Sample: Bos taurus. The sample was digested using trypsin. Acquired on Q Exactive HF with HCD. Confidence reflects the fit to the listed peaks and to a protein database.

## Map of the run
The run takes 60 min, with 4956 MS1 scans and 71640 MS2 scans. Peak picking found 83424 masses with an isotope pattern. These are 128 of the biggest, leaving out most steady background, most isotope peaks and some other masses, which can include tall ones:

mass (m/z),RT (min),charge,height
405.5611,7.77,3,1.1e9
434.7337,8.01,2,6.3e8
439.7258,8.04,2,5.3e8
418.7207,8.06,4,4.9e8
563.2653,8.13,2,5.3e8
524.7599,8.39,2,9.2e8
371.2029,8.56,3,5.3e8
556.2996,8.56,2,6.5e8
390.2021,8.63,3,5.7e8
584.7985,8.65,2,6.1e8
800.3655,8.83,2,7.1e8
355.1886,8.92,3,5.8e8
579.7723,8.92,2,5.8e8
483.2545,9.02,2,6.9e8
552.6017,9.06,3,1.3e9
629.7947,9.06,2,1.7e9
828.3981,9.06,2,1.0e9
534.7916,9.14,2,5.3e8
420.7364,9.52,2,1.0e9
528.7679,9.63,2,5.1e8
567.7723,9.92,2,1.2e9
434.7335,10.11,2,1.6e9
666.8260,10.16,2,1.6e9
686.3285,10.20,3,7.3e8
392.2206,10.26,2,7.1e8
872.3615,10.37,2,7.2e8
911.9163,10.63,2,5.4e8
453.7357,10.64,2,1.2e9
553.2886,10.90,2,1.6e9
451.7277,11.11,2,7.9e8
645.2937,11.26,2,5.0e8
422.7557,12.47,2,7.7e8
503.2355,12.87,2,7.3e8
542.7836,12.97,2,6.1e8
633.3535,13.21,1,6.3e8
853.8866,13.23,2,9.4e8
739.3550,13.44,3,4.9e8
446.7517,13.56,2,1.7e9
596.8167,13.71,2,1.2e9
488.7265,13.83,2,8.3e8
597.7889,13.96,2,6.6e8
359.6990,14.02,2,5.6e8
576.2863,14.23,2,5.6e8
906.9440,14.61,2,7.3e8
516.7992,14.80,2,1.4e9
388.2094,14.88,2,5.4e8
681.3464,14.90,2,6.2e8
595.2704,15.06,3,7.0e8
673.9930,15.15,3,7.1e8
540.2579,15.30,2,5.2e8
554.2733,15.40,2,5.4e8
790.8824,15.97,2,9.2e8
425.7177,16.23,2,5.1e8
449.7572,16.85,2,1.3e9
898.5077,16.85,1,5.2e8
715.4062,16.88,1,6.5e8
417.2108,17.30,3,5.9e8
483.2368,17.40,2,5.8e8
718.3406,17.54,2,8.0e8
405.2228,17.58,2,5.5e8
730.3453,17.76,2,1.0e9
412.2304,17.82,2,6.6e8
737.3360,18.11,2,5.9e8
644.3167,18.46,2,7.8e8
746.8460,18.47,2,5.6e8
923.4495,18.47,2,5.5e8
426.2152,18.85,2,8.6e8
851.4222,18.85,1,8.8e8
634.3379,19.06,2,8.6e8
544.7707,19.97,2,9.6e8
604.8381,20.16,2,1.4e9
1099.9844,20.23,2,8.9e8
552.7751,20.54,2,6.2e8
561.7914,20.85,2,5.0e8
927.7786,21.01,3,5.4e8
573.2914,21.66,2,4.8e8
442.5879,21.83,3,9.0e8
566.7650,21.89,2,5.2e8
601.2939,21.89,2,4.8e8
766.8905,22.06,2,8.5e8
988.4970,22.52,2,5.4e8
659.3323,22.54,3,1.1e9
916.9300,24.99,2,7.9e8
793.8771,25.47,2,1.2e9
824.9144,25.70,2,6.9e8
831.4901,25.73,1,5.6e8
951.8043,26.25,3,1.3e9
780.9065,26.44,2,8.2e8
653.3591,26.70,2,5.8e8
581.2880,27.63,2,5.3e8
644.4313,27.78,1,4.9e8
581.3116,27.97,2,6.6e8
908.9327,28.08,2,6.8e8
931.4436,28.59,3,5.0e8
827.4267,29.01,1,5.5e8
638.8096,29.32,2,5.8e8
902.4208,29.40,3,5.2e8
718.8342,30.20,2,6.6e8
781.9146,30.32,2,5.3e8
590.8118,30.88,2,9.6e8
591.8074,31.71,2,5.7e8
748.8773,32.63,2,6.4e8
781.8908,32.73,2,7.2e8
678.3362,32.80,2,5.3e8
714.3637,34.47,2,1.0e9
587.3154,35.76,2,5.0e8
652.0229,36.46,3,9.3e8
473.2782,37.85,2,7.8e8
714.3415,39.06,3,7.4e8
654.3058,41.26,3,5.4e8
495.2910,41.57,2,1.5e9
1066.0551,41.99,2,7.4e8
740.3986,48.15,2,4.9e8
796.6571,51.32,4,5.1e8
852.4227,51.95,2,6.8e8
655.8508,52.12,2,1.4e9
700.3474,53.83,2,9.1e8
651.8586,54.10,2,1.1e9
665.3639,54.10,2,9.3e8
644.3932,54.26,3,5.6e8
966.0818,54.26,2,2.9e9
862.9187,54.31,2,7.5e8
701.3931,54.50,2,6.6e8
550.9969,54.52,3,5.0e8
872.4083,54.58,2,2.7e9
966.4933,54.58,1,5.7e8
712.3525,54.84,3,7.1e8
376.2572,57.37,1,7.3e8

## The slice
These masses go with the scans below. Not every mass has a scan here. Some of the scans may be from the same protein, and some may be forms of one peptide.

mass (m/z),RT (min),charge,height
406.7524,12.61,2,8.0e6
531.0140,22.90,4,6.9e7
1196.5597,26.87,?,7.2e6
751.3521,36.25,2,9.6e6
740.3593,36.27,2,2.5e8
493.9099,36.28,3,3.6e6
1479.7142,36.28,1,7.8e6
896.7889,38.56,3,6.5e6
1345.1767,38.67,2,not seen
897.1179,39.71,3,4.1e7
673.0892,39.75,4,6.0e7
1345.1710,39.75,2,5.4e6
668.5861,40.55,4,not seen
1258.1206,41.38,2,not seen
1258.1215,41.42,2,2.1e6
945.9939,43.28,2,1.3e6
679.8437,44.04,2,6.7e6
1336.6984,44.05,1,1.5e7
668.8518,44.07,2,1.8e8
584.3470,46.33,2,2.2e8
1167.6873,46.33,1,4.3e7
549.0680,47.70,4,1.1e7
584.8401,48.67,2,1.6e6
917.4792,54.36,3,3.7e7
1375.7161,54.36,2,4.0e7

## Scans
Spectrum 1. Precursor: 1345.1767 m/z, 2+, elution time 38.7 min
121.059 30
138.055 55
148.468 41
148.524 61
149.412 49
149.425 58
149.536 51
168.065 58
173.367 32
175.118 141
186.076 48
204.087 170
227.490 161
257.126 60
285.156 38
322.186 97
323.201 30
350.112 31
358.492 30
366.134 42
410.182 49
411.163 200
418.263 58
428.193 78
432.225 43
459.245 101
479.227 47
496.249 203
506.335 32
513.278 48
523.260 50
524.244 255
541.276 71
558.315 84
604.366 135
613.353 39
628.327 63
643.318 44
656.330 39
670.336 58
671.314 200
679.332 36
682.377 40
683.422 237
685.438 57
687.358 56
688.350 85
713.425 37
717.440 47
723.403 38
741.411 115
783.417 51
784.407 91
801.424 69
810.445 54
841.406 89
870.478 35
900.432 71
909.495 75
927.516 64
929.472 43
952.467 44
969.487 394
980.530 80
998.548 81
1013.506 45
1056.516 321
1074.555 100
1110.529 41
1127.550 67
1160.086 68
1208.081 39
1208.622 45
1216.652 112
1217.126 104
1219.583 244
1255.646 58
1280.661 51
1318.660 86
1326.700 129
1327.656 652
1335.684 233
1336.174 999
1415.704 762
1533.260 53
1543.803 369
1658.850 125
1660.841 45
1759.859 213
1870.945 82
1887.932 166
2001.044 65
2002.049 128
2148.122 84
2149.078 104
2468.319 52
Best candidate: QQNGIFIQTDKPVYSPGQEVHFR at M+1 - 99%
Labelled peaks: {"y1": 175.118, "b2": 257.126, "int NGI": 285.156, "y2": 322.186, "b4-H2O": 410.182, "b4-NH3": 411.163, "b4": 428.193, "int NGIF": 432.225, "y3": 459.245, "a5": 513.278, "b5-H2O": 523.260, "b5-NH3": 524.244, "b5": 541.276, "y4": 558.315, "b11-H2O++": 628.327, "b6-H2O": 670.336, "b6-NH3": 671.314, "y5": 687.358, "b6": 688.350, "b7-H2O": 783.417, "b7-NH3": 784.407, "b7": 801.424, "b8": 929.472, "y8-NH3": 952.467, "y8": 969.487, "b9-NH3": 1013.506, "y9": 1056.516, "y18++": 1074.555, "b10-H2O": 1127.550, "y10": 1219.583, "b11-H2O": 1255.646, "y22++": 1280.661, "y11": 1318.660, "precursor-H2O++": 1335.684, "precursor-NH3++": 1336.174, "y12": 1415.704, "y13": 1543.803, "y14": 1658.850, "y15": 1759.859, "y16-NH3": 1870.945, "y16": 1887.932, "y17": 2001.044, "y17 M+1": 2002.049, "y18": 2148.122}

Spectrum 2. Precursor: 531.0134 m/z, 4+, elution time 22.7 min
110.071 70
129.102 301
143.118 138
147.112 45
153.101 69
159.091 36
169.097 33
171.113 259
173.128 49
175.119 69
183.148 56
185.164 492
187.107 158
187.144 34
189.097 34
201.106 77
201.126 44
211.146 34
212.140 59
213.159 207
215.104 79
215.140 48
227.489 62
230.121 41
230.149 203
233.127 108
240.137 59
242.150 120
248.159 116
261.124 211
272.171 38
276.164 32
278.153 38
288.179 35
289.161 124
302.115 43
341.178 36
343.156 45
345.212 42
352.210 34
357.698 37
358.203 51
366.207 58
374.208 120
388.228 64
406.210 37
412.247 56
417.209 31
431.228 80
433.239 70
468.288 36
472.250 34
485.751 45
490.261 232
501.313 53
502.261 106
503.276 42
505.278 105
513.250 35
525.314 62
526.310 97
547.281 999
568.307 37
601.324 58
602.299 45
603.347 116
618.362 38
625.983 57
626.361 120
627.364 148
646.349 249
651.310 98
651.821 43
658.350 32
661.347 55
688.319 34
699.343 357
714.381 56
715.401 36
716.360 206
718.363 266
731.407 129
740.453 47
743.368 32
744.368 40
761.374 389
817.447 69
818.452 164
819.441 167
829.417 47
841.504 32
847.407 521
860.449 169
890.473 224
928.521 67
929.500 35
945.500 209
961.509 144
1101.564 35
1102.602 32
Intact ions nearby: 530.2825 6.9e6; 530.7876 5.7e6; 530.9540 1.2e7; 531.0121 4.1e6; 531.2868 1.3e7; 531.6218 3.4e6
Best candidate: no peptide assigned

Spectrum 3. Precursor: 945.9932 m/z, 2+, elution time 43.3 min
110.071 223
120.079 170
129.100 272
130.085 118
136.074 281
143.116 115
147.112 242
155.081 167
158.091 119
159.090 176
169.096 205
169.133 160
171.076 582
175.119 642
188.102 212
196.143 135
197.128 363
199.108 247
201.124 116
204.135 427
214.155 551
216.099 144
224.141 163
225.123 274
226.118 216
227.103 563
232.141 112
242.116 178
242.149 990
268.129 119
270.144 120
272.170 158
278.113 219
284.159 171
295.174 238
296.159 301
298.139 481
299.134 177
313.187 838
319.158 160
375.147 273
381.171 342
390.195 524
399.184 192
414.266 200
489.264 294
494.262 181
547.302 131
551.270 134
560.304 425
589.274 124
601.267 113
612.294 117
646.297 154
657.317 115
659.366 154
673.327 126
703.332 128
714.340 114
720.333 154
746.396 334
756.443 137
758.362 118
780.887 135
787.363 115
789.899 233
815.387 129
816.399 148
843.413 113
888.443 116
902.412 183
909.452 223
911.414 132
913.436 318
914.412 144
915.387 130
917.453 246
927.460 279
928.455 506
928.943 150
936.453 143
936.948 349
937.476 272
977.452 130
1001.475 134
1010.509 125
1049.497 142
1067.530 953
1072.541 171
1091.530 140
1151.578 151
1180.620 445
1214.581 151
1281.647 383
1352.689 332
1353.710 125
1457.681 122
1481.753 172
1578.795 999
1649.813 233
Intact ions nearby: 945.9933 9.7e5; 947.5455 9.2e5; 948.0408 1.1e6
Best candidate: QLAPEATLGTYSVAVADGK - 99%
Labelled peaks: {"y1-H2O": 129.100, "y1-NH3": 130.085, "immonium Y": 136.074, "y1": 147.112, "int AP": 169.096, "int PE-CO": 199.108, "y2": 204.135, "a2": 214.155, "b2-H2O": 224.141, "b2-NH3": 225.123, "int PE": 227.103, "b2": 242.149, "b3-H2O": 295.174, "b3-NH3": 296.159, "int APE": 298.139, "b3": 313.187, "y3": 319.158, "y4": 390.195, "int PEAT": 399.184, "y5": 489.264, "y6": 560.304, "y7": 659.366, "y8": 746.396, "y16-H2O++": 780.887, "y16++": 789.899, "y17-H2O++": 816.399, "y9": 909.452, "precursor-NH3++": 937.476, "y10": 1010.509, "y11": 1067.530, "y12": 1180.620, "b12-H2O": 1214.581, "y13": 1281.647, "y14": 1352.689, "y15": 1481.753, "y16": 1578.795, "y17": 1649.813}

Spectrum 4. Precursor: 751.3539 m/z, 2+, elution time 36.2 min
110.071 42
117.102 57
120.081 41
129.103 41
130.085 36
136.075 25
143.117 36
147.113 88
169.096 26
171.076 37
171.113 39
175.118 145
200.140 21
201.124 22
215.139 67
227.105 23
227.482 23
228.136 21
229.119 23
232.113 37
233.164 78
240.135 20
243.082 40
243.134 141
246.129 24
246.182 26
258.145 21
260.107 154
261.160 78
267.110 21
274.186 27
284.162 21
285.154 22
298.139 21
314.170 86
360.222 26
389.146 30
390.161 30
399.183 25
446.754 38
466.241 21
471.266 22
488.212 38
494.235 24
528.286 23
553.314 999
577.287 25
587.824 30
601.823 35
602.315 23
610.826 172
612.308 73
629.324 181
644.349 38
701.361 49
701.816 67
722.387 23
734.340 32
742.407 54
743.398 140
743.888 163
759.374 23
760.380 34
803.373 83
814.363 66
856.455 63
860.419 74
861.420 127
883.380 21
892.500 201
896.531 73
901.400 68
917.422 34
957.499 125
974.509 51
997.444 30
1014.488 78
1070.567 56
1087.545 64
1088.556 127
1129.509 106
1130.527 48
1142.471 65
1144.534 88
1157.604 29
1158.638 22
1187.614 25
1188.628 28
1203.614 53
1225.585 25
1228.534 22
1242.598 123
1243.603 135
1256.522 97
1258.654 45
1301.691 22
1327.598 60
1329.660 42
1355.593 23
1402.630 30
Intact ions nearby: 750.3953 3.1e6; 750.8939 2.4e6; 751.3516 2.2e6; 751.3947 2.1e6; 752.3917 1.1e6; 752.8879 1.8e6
Best candidate: no peptide assigned

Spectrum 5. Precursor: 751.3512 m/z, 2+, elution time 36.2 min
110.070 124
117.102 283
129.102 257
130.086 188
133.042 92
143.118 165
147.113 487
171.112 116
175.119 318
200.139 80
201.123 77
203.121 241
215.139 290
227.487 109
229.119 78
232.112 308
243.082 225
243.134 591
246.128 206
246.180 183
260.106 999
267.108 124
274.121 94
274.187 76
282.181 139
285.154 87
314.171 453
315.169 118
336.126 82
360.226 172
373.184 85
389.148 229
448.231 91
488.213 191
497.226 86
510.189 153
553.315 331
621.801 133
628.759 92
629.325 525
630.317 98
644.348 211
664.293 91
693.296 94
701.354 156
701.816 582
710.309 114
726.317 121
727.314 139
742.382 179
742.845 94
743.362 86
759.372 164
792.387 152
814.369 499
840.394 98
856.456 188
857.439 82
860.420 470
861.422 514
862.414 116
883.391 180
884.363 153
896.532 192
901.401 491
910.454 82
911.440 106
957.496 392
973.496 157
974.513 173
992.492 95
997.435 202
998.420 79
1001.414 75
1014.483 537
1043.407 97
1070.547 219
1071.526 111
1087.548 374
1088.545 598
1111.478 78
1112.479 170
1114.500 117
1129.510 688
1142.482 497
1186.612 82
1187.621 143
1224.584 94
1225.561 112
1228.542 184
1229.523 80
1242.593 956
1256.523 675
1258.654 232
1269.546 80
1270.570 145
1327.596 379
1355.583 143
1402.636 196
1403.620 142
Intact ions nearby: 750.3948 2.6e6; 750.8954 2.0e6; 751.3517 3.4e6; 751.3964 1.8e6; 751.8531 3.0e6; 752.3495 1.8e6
Best candidate: VC[Carbamidomethyl]LDLSPGYDNVK, carrying a sodium ion in place of a proton (+21.982 Da) at an undetermined site - 90%
Labelled peaks: {"y1-H2O": 129.102, "y1-NH3": 130.086, "immonium C(cam)": 133.042, "y1": 147.113, "int LS": 201.123, "int LD": 229.119, "a2": 232.112, "int C[Carbamidomethyl]L-CO": 246.128, "y2": 246.180, "b2": 260.106, "int C[Carbamidomethyl]L": 274.121, "y3": 360.226, "b3": 373.184, "int C[Carbamidomethyl]LD": 389.148, "b4": 488.213, "y4": 497.226, "y11++": 621.801, "y12-NH3++": 693.296, "y12++": 701.816, "precursor-NH3++": 742.845, "y7": 814.369, "y8-H2O": 883.391, "y8-NH3": 884.363, "y8": 901.401, "y9": 1014.483, "y10-NH3": 1112.479, "y10": 1129.510, "b10": 1142.482, "y11-H2O": 1224.584, "y11-NH3": 1225.561, "y11": 1242.593, "b11": 1256.523, "a12": 1327.596, "b12": 1355.583, "y12": 1402.636}

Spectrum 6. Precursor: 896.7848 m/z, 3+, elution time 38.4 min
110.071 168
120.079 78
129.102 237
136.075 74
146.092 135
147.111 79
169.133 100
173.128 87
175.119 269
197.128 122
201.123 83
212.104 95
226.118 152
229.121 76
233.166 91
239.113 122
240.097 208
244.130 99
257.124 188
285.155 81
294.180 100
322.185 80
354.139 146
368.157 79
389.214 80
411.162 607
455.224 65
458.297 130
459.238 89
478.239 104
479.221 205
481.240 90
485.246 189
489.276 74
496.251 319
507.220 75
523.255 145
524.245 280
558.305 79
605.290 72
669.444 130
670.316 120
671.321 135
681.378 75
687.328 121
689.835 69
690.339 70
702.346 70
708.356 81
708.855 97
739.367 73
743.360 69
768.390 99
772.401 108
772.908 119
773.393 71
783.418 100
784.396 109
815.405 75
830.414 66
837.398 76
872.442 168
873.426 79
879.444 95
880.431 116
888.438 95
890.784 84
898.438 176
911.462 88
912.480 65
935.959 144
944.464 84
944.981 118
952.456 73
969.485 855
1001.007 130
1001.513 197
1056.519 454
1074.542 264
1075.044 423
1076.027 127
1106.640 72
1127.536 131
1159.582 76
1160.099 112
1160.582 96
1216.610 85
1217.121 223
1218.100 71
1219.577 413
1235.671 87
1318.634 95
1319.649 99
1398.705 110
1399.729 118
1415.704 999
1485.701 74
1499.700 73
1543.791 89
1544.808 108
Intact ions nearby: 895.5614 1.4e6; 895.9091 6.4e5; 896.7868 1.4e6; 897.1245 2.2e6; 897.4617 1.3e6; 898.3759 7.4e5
Best candidate: QQNGIFIQTDKPVYSPGQEVHFR - 99%
Labelled peaks: {"immonium H": 110.071, "immonium F": 120.079, "immonium Y": 136.075, "int PV-CO": 169.133, "y1": 175.119, "int PV": 197.128, "b2-H2O": 239.113, "b2-NH3": 240.097, "b2": 257.124, "int NGI": 285.155, "y2": 322.185, "b3-NH3": 354.139, "int FIQ": 389.214, "b4-NH3": 411.162, "y3": 459.238, "y8++": 485.246, "b5-H2O": 523.255, "b5-NH3": 524.245, "y4": 558.305, "b6-H2O": 670.316, "b6-NH3": 671.321, "y12++": 708.356, "y12++ M+1": 708.855, "y13++": 772.401, "y13++ M+1": 772.908, "y20+++": 773.393, "b7-H2O": 783.418, "b7-NH3": 784.396, "y6": 815.405, "y7": 872.442, "y15++": 880.431, "precursor-H2O+++": 890.784, "b8-H2O": 911.462, "y16-NH3++": 935.959, "y16++": 944.464, "y8-NH3": 952.456, "y8": 969.485, "y17++": 1001.007, "b18++": 1001.513, "y9": 1056.519, "y18++": 1074.542, "y18++ M+1": 1075.044, "b10-H2O": 1127.536, "y20++": 1159.582, "y21++": 1216.610, "y21++ M+1": 1217.121, "y10": 1219.577, "y11": 1318.634, "y12-NH3": 1398.705, "y12": 1415.704, "y13": 1543.791}

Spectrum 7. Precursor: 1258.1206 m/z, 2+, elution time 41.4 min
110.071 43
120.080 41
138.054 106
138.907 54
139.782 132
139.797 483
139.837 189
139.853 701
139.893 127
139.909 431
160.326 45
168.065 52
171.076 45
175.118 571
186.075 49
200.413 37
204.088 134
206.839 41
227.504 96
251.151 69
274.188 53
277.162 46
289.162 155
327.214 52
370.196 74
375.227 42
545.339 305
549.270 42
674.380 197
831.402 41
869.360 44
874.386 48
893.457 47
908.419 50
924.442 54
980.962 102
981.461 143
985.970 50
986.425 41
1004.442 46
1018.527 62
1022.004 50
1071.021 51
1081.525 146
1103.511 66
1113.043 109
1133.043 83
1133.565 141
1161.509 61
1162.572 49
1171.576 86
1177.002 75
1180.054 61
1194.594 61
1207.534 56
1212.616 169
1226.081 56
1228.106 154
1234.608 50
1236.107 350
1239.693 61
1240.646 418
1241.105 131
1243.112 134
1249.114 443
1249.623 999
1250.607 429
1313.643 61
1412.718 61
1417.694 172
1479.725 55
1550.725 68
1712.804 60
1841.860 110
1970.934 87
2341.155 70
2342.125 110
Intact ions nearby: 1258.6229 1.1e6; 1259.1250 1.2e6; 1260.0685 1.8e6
Best candidate: unassigned

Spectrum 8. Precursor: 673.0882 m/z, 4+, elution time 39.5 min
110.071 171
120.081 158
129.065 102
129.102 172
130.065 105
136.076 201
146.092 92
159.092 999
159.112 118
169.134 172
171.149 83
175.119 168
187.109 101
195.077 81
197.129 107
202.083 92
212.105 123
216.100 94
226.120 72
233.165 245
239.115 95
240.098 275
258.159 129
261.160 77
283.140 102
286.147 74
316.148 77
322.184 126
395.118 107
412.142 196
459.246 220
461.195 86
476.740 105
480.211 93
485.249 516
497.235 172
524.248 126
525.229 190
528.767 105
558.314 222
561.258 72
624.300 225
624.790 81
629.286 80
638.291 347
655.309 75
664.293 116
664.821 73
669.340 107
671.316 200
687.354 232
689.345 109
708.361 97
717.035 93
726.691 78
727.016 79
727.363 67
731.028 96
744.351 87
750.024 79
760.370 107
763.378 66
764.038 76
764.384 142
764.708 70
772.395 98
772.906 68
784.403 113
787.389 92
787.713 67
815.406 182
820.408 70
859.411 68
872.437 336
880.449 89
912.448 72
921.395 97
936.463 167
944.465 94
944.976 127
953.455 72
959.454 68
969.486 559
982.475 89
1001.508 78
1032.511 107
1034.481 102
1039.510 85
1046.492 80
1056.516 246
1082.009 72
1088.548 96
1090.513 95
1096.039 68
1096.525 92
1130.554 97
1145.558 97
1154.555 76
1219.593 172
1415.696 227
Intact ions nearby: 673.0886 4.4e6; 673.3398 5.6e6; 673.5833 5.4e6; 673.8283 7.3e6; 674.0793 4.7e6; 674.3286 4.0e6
Against scan 6, the neutral mass is about 0.99 Da heavier. The peaks in common include that scan's y8++, y9, y10, y12, y12++, y13++, y15++ and y16++.
Best candidate: QQN[Deamidated]GIFIQTDKPVYSPGQEVHFR - 98%
Labelled peaks: {"immonium H": 110.071, "immonium F": 120.081, "immonium Y": 136.076, "int PV-CO": 169.134, "y1": 175.119, "int PV": 197.129, "int IF-CO": 233.165, "b2-H2O": 239.115, "b2-NH3": 240.098, "int IF": 261.160, "int PGQ": 283.140, "y2": 322.184, "b4-NH3": 412.142, "y3": 459.246, "y8-NH3++": 476.740, "y8++": 485.249, "b5-H2O": 524.248, "b5-NH3": 525.229, "y9++": 528.767, "y4": 558.314, "y5-H2O": 669.340, "b6-H2O": 671.316, "y5": 687.354, "y12++": 708.361, "b13-NH3++": 727.363, "y13++": 772.395, "b7-H2O": 784.403, "y6": 815.406, "y7": 872.437, "y15++": 880.449, "b8-H2O": 912.448, "y16++": 944.465, "y8": 969.486, "y9-NH3": 1039.510, "y9": 1056.516, "y10": 1219.593, "y12": 1415.696}

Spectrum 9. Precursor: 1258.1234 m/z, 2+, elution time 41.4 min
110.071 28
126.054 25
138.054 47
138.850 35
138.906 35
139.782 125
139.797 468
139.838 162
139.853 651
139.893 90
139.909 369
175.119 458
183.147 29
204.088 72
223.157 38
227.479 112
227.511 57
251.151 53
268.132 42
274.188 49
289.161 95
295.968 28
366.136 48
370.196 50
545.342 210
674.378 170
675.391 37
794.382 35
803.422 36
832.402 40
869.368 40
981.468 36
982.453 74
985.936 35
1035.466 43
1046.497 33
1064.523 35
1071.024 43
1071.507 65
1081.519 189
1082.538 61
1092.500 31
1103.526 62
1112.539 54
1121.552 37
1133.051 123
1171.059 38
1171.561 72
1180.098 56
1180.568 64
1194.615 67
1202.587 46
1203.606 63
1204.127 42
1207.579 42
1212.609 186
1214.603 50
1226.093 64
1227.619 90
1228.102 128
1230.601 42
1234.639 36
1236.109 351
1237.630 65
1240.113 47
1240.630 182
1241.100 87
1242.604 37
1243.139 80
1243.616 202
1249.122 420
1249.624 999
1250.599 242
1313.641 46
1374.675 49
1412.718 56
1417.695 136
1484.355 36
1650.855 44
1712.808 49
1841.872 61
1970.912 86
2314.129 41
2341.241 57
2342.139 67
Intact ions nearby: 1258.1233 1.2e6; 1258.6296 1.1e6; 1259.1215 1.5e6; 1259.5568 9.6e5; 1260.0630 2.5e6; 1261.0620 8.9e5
Best candidate: unassigned

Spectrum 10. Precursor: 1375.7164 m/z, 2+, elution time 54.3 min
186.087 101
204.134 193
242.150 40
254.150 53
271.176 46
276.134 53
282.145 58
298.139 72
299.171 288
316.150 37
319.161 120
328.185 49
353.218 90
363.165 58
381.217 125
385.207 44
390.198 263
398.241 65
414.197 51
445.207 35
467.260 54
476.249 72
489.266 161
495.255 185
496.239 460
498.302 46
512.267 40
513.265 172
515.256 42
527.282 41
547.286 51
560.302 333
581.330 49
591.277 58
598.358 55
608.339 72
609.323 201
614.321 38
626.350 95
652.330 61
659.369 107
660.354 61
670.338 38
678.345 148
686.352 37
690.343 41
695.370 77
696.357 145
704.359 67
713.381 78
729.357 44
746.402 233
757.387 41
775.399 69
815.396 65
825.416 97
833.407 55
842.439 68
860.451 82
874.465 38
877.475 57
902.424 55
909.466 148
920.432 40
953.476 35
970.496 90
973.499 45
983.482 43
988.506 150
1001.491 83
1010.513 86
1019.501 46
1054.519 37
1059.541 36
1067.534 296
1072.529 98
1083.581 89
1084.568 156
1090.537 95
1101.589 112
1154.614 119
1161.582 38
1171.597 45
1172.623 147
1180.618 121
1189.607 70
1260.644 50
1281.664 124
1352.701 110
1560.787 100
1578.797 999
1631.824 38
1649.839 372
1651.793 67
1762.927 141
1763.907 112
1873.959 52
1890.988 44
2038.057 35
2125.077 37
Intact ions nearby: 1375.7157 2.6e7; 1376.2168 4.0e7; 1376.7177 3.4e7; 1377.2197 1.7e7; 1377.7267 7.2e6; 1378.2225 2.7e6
Relative to scan 3, this peptide measures about 859.45 Da heavier. Recurring here: scan 3's y9, y10, y11, y12, y13, y14, y16 and y17. Shifted by that mass: scan 3's b2 to 1101.589 (b10 here), b3 to 1172.623 (b11 here).
Best candidate: QGIVDLSFQLAPEATLGTYSVAVADGK - 99%
Labelled peaks: {"b2": 186.087, "y2": 204.134, "int QL": 242.150, "a3": 271.176, "int FQ": 276.134, "b3-NH3": 282.145, "int APE": 298.139, "b3": 299.171, "int DLS": 316.150, "y3": 319.161, "int IVD": 328.185, "int SFQ": 363.165, "int GIVD": 385.207, "y4": 390.198, "b4": 398.241, "int LSFQ": 476.249, "y5": 489.266, "b5-H2O": 495.255, "b5-NH3": 496.239, "int PEATL": 512.267, "b5": 513.265, "y6": 560.302, "a6": 598.358, "b6-H2O": 608.339, "b6-NH3": 609.323, "b6": 626.350, "y7": 659.369, "b7-H2O": 695.370, "b7-NH3": 696.357, "b7": 713.381, "y8": 746.402, "y17++": 825.416, "b8-H2O": 842.439, "b8": 860.451, "y9": 909.466, "b9-H2O": 970.496, "b9": 988.506, "y10": 1010.513, "y21-NH3++": 1054.519, "y11": 1067.534, "b10-H2O": 1083.581, "b10-NH3": 1084.568, "b10": 1101.589, "b11-H2O": 1154.614, "b11": 1172.623, "y12": 1180.618, "y13": 1281.664, "y14": 1352.701, "y16-H2O": 1560.787, "y16": 1578.797, "y17-H2O": 1631.824, "y17": 1649.839, "y18": 1762.927, "y19-NH3": 1873.959, "y19": 1890.988, "y20": 2038.057, "y21": 2125.077}

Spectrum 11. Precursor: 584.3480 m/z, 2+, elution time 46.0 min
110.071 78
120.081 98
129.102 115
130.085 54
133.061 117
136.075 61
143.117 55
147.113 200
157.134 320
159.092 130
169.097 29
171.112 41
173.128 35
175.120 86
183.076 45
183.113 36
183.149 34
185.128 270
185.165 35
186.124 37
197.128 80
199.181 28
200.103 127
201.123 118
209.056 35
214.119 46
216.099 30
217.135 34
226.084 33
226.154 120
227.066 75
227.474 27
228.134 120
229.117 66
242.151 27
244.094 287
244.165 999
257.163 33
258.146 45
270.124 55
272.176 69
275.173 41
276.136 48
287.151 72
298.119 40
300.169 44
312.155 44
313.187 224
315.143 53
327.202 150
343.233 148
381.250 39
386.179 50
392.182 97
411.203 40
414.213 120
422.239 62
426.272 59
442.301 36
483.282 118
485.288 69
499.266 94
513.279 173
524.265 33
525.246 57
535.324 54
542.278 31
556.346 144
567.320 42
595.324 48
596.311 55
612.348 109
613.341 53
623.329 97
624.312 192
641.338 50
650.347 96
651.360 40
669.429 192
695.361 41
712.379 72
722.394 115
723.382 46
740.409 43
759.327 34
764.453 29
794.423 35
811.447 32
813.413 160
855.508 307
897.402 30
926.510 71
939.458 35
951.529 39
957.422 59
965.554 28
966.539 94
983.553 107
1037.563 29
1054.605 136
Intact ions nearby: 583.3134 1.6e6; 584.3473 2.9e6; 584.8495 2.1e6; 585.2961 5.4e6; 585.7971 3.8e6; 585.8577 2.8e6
Best candidate: IAQWLNVVPK - 99%
Labelled peaks: {"y1-H2O": 129.102, "y1-NH3": 130.085, "y1": 147.113, "a2": 157.134, "immonium W": 159.092, "b2": 185.128, "int NV-CO": 186.124, "int VP": 197.128, "int AQ": 200.103, "int NV": 214.119, "y2-H2O": 226.154, "int LN": 228.134, "y2": 244.165, "int WL-CO": 272.176, "int QW-CO": 287.151, "int WL": 300.169, "b3": 313.187, "int QW": 315.143, "int LNV": 327.202, "y3": 343.233, "int AQW": 386.179, "int WLN": 414.213, "int LNVV": 426.272, "y4": 442.301, "b4": 499.266, "int WLNV": 513.279, "y5": 556.346, "b5-NH3": 595.324, "b5": 612.348, "y6": 669.429, "y7": 855.508, "y8-NH3": 966.539, "y9": 1054.605}
Looks chimeric with: DQIYDIFQK (2+), giving b2 244.094, y2 275.173, y3 422.239, y4 535.324, y5 650.347, y6 813.413

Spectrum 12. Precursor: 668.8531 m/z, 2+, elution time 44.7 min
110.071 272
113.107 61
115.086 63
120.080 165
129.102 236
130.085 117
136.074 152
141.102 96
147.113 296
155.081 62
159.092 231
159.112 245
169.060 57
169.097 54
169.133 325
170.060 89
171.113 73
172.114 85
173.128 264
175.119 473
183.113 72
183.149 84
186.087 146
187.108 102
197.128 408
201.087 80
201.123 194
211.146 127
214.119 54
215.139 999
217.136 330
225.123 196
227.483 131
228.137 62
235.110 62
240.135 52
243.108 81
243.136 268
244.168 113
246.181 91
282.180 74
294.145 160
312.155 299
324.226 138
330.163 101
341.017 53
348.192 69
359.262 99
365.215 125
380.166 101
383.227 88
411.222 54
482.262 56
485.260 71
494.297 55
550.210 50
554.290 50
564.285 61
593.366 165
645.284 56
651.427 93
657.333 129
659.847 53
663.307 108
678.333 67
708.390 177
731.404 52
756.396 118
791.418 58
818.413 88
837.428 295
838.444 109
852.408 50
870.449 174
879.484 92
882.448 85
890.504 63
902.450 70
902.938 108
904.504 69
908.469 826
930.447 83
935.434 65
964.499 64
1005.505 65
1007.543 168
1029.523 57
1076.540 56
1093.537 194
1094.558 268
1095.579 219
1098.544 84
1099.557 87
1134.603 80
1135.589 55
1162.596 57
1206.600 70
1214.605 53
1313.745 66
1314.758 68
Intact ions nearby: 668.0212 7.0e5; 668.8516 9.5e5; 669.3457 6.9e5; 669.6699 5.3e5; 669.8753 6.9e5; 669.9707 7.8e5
Best candidate: ELSVAEDSFLVK - 99%
Labelled peaks: {"immonium F": 120.080, "y1-H2O": 129.102, "y1-NH3": 130.085, "y1": 147.113, "a2": 215.139, "b2-H2O": 225.123, "b2": 243.136, "y2": 246.181, "b3-H2O": 312.155, "b3": 330.163, "int SFL": 348.192, "y3": 359.262, "b4-H2O": 411.222, "b5-H2O": 482.262, "y5": 593.366, "precursor-H2O++": 659.847, "y6": 708.390, "y7": 837.428, "y8": 908.469, "y9": 1007.543, "y10": 1094.558}

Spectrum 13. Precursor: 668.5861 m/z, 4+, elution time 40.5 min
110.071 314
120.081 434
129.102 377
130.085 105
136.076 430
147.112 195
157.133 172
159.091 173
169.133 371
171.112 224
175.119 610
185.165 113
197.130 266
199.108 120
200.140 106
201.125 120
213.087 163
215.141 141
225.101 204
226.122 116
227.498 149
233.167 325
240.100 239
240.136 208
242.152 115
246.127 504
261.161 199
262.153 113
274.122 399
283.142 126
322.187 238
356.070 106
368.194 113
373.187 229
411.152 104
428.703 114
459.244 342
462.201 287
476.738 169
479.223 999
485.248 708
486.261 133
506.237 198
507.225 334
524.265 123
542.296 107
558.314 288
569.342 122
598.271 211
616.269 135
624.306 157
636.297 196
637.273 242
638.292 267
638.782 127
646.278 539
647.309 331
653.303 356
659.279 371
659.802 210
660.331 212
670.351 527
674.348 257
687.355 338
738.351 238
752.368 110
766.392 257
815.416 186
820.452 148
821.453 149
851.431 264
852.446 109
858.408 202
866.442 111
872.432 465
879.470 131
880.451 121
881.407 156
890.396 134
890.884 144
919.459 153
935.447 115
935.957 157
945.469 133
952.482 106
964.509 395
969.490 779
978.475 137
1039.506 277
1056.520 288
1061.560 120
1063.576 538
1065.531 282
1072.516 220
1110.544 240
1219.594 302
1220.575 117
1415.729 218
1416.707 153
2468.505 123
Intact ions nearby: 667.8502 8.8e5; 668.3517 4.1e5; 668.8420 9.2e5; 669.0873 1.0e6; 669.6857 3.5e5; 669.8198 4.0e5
Relative to scan 6, the neutral mass is about 17.02 Da lighter. Recurring here: scan 6's y3, y4, y6, y7, y8, y8++, y9 and y10. Shifted by that mass: scan 6's b2 to 240.100.
Best candidate: [Gln->pyro-Glu]-QQNGIFIQTDKPVYSPGQEVHFR - 99%
Labelled peaks: {"immonium H": 110.071, "immonium F": 120.081, "immonium Y": 136.076, "y1": 175.119, "b2": 240.100, "int PGQ": 283.142, "y2": 322.187, "y3": 459.244, "y8-NH3++": 476.738, "y8++": 485.248, "b5-H2O": 506.237, "y4": 558.314, "b6-H2O": 653.303, "y5": 687.355, "b7-H2O": 766.392, "y6": 815.416, "y7": 872.432, "y16-NH3++": 935.957, "y8": 969.490, "y9": 1056.520, "y18-H2O++": 1065.531, "y10": 1219.594}

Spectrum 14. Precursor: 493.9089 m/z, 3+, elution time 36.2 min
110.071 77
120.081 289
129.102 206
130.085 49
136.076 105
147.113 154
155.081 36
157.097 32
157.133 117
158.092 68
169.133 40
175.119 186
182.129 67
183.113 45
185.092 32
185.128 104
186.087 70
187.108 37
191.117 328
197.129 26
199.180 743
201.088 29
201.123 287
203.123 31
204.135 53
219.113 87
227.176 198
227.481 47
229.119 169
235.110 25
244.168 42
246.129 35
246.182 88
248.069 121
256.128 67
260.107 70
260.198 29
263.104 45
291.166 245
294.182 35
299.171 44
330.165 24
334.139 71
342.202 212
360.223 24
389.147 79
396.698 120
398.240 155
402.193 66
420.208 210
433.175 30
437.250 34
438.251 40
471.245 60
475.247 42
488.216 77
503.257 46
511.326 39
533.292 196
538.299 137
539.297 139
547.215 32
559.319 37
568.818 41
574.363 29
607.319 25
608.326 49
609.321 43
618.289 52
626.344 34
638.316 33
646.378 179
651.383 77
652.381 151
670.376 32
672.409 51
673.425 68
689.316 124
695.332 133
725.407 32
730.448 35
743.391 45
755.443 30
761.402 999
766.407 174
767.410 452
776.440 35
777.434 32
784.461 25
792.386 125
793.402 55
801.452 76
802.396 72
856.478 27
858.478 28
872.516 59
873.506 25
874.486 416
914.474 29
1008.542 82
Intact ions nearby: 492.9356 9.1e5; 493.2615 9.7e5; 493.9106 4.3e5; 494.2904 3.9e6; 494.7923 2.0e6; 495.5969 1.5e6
Against scan 5, the neutral mass is about 21.98 Da lighter. Recurring here: scan 5's b2, b4, y1, y2 and y3. Moved by the same mass: that scan's y4 to 475.247, y7 to 792.386.
Best candidate: VC[Carbamidomethyl]LDLSPGYDNVK - 90%
Labelled peaks: {"y1-H2O": 129.102, "y1-NH3": 130.085, "immonium Y": 136.076, "y1": 147.113, "y2": 246.182, "b2": 260.107, "y3": 360.223, "y7++": 396.698, "y4": 475.247, "b4": 488.216, "y5": 638.316, "y6": 695.332, "y7": 792.386}
Looks chimeric with: ILDLIESGK (2+), giving y2 204.135, b2 227.176, y3 291.166, b3 342.202, y4 420.208, y5 533.292, y6 646.378, y7 761.402, y8 874.486

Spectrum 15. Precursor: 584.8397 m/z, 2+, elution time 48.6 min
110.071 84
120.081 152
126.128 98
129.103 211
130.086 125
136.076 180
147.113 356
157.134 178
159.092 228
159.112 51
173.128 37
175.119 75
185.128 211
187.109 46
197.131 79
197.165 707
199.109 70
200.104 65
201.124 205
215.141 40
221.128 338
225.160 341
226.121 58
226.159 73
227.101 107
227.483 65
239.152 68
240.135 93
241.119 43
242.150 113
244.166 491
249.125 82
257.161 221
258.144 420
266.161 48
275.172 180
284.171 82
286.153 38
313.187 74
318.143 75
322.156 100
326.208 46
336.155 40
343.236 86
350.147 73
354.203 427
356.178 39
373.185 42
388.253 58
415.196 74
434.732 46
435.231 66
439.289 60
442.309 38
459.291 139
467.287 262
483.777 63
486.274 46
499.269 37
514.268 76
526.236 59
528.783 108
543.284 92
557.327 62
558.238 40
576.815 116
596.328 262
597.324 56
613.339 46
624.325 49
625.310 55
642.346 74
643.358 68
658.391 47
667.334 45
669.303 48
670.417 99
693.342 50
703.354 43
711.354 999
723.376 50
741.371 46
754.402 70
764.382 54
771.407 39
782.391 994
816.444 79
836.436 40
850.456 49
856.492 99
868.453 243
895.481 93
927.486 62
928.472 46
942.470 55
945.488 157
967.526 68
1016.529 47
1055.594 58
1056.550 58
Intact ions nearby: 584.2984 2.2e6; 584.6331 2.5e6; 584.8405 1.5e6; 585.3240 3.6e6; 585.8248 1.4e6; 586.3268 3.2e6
Compared with scan 11, the neutral mass is about 0.98 Da heavier. Shared peaks include that scan's b2, b3, b4, y1, y2, y3 and y4. Shifted by that mass: scan 11's y5 to 557.327, y6 to 670.417, y7 to 856.492, y9 to 1055.594.
Best candidate: IAQWLN[Deamidated]VVPK - 98%
Labelled peaks: {"y1-H2O": 129.103, "y1-NH3": 130.086, "y1": 147.113, "a2": 157.134, "immonium W": 159.092, "b2": 185.128, "y2": 244.166, "b3": 313.187, "y3-NH3": 326.208, "y3": 343.236, "y4": 442.309, "b4": 499.269, "y5": 557.327, "y6": 670.417, "y7": 856.492, "y8-NH3": 967.526, "y9": 1055.594}

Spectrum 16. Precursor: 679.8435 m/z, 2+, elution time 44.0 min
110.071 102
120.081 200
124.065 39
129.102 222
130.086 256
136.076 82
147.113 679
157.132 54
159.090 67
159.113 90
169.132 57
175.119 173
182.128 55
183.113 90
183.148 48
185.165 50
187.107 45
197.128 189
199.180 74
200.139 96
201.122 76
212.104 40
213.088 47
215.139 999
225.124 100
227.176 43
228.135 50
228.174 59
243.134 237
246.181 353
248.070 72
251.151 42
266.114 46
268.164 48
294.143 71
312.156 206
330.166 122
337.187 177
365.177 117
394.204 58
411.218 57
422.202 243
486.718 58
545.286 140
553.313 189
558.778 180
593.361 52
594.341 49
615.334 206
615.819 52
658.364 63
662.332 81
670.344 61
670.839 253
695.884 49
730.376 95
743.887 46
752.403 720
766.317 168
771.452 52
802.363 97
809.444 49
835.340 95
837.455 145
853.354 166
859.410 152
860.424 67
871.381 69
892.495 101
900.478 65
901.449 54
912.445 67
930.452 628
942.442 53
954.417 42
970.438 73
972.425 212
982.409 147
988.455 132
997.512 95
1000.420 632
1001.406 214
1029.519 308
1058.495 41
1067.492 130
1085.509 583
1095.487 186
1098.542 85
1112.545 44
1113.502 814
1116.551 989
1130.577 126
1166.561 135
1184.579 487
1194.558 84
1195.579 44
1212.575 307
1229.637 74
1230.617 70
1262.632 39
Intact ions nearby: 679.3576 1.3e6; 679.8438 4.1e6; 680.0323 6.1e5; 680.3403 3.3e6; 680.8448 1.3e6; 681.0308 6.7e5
Against scan 12, this peptide measures about 21.98 Da heavier. Recurring here: scan 12's b2, b3, y1, y2 and y5. Shifted by that mass: scan 12's y6 to 730.376, y7 to 859.410, y8 to 930.452, y9 to 1029.519, y10 to 1116.551.
Best candidate: ELSVAEDSFLVK plus a sodium ion in place of a proton (+21.982 Da), site not determined - 90%
Labelled peaks: {"immonium F": 120.081, "y1-H2O": 129.102, "y1-NH3": 130.086, "y1": 147.113, "int SV-CO": 159.113, "int LS-H2O": 183.113, "int SV": 187.107, "int LS": 201.122, "a2": 215.139, "b2-H2O": 225.124, "b2": 243.134, "y2": 246.181, "b3-H2O": 312.156, "b3": 330.166, "b4-H2O": 411.218, "y10++": 558.778, "y5": 593.361, "precursor-H2O++": 670.839, "y6": 730.376, "b7": 766.317, "b8-H2O": 835.340, "b8": 853.354, "y7": 859.410, "y8-H2O": 912.445, "y8": 930.452, "a9": 972.425, "b9-H2O": 982.409, "b9": 1000.420, "y9": 1029.519, "a10": 1085.509, "b10-H2O": 1095.487, "y10-H2O": 1098.542, "b10": 1113.502, "y10": 1116.551, "a11": 1184.579, "b11-H2O": 1194.558, "b11": 1212.575, "y11": 1229.637}

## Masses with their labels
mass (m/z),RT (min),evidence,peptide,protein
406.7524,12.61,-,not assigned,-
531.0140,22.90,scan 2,not assigned,-
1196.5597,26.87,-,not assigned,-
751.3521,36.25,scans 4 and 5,"VC[Carbamidomethyl]LDLSPGYDNVK, carrying a sodium ion in place of a proton (+21.982 Da) at an undetermined site",A2ML1
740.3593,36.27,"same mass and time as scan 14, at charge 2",VC[Carbamidomethyl]LDLSPGYDNVK,A2ML1
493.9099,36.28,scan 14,VC[Carbamidomethyl]LDLSPGYDNVK,A2ML1
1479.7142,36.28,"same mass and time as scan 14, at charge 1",VC[Carbamidomethyl]LDLSPGYDNVK,A2ML1
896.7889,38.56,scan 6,QQNGIFIQTDKPVYSPGQEVHFR,A2ML1
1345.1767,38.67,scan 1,QQNGIFIQTDKPVYSPGQEVHFR at M+1,A2ML1
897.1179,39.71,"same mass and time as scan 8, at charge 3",QQN[Deamidated]GIFIQTDKPVYSPGQEVHFR,A2ML1
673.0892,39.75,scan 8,QQN[Deamidated]GIFIQTDKPVYSPGQEVHFR,A2ML1
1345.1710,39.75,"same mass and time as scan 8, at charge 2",QQN[Deamidated]GIFIQTDKPVYSPGQEVHFR,A2ML1
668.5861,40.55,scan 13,[Gln->pyro-Glu]-QQNGIFIQTDKPVYSPGQEVHFR,A2ML1
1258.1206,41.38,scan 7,not assigned,-
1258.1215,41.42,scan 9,not assigned,-
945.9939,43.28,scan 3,QLAPEATLGTYSVAVADGK,A2ML1
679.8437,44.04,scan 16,"ELSVAEDSFLVK, carrying a sodium ion in place of a proton (+21.982 Da) at an undetermined site",A2ML1
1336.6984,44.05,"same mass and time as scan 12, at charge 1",ELSVAEDSFLVK,A2ML1
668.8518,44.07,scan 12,ELSVAEDSFLVK,A2ML1
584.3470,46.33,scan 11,IAQWLNVVPK,A2ML1
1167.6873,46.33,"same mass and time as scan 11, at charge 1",IAQWLNVVPK,A2ML1
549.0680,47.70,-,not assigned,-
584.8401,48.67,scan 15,IAQWLN[Deamidated]VVPK,A2ML1
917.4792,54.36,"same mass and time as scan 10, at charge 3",QGIVDLSFQLAPEATLGTYSVAVADGK,A2ML1
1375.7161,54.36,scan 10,QGIVDLSFQLAPEATLGTYSVAVADGK,A2ML1

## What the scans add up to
- Scans 1, 3, 5, 6, 8, 10, 11, 12, 13, 14, 15 and 16: 6 peptides of Alpha-2-macroglobulin like 1 (A2ML1, F1MB32). These scans cover residues 41-53, 120-142, 170-206 and 230-241 of its 1458 residues.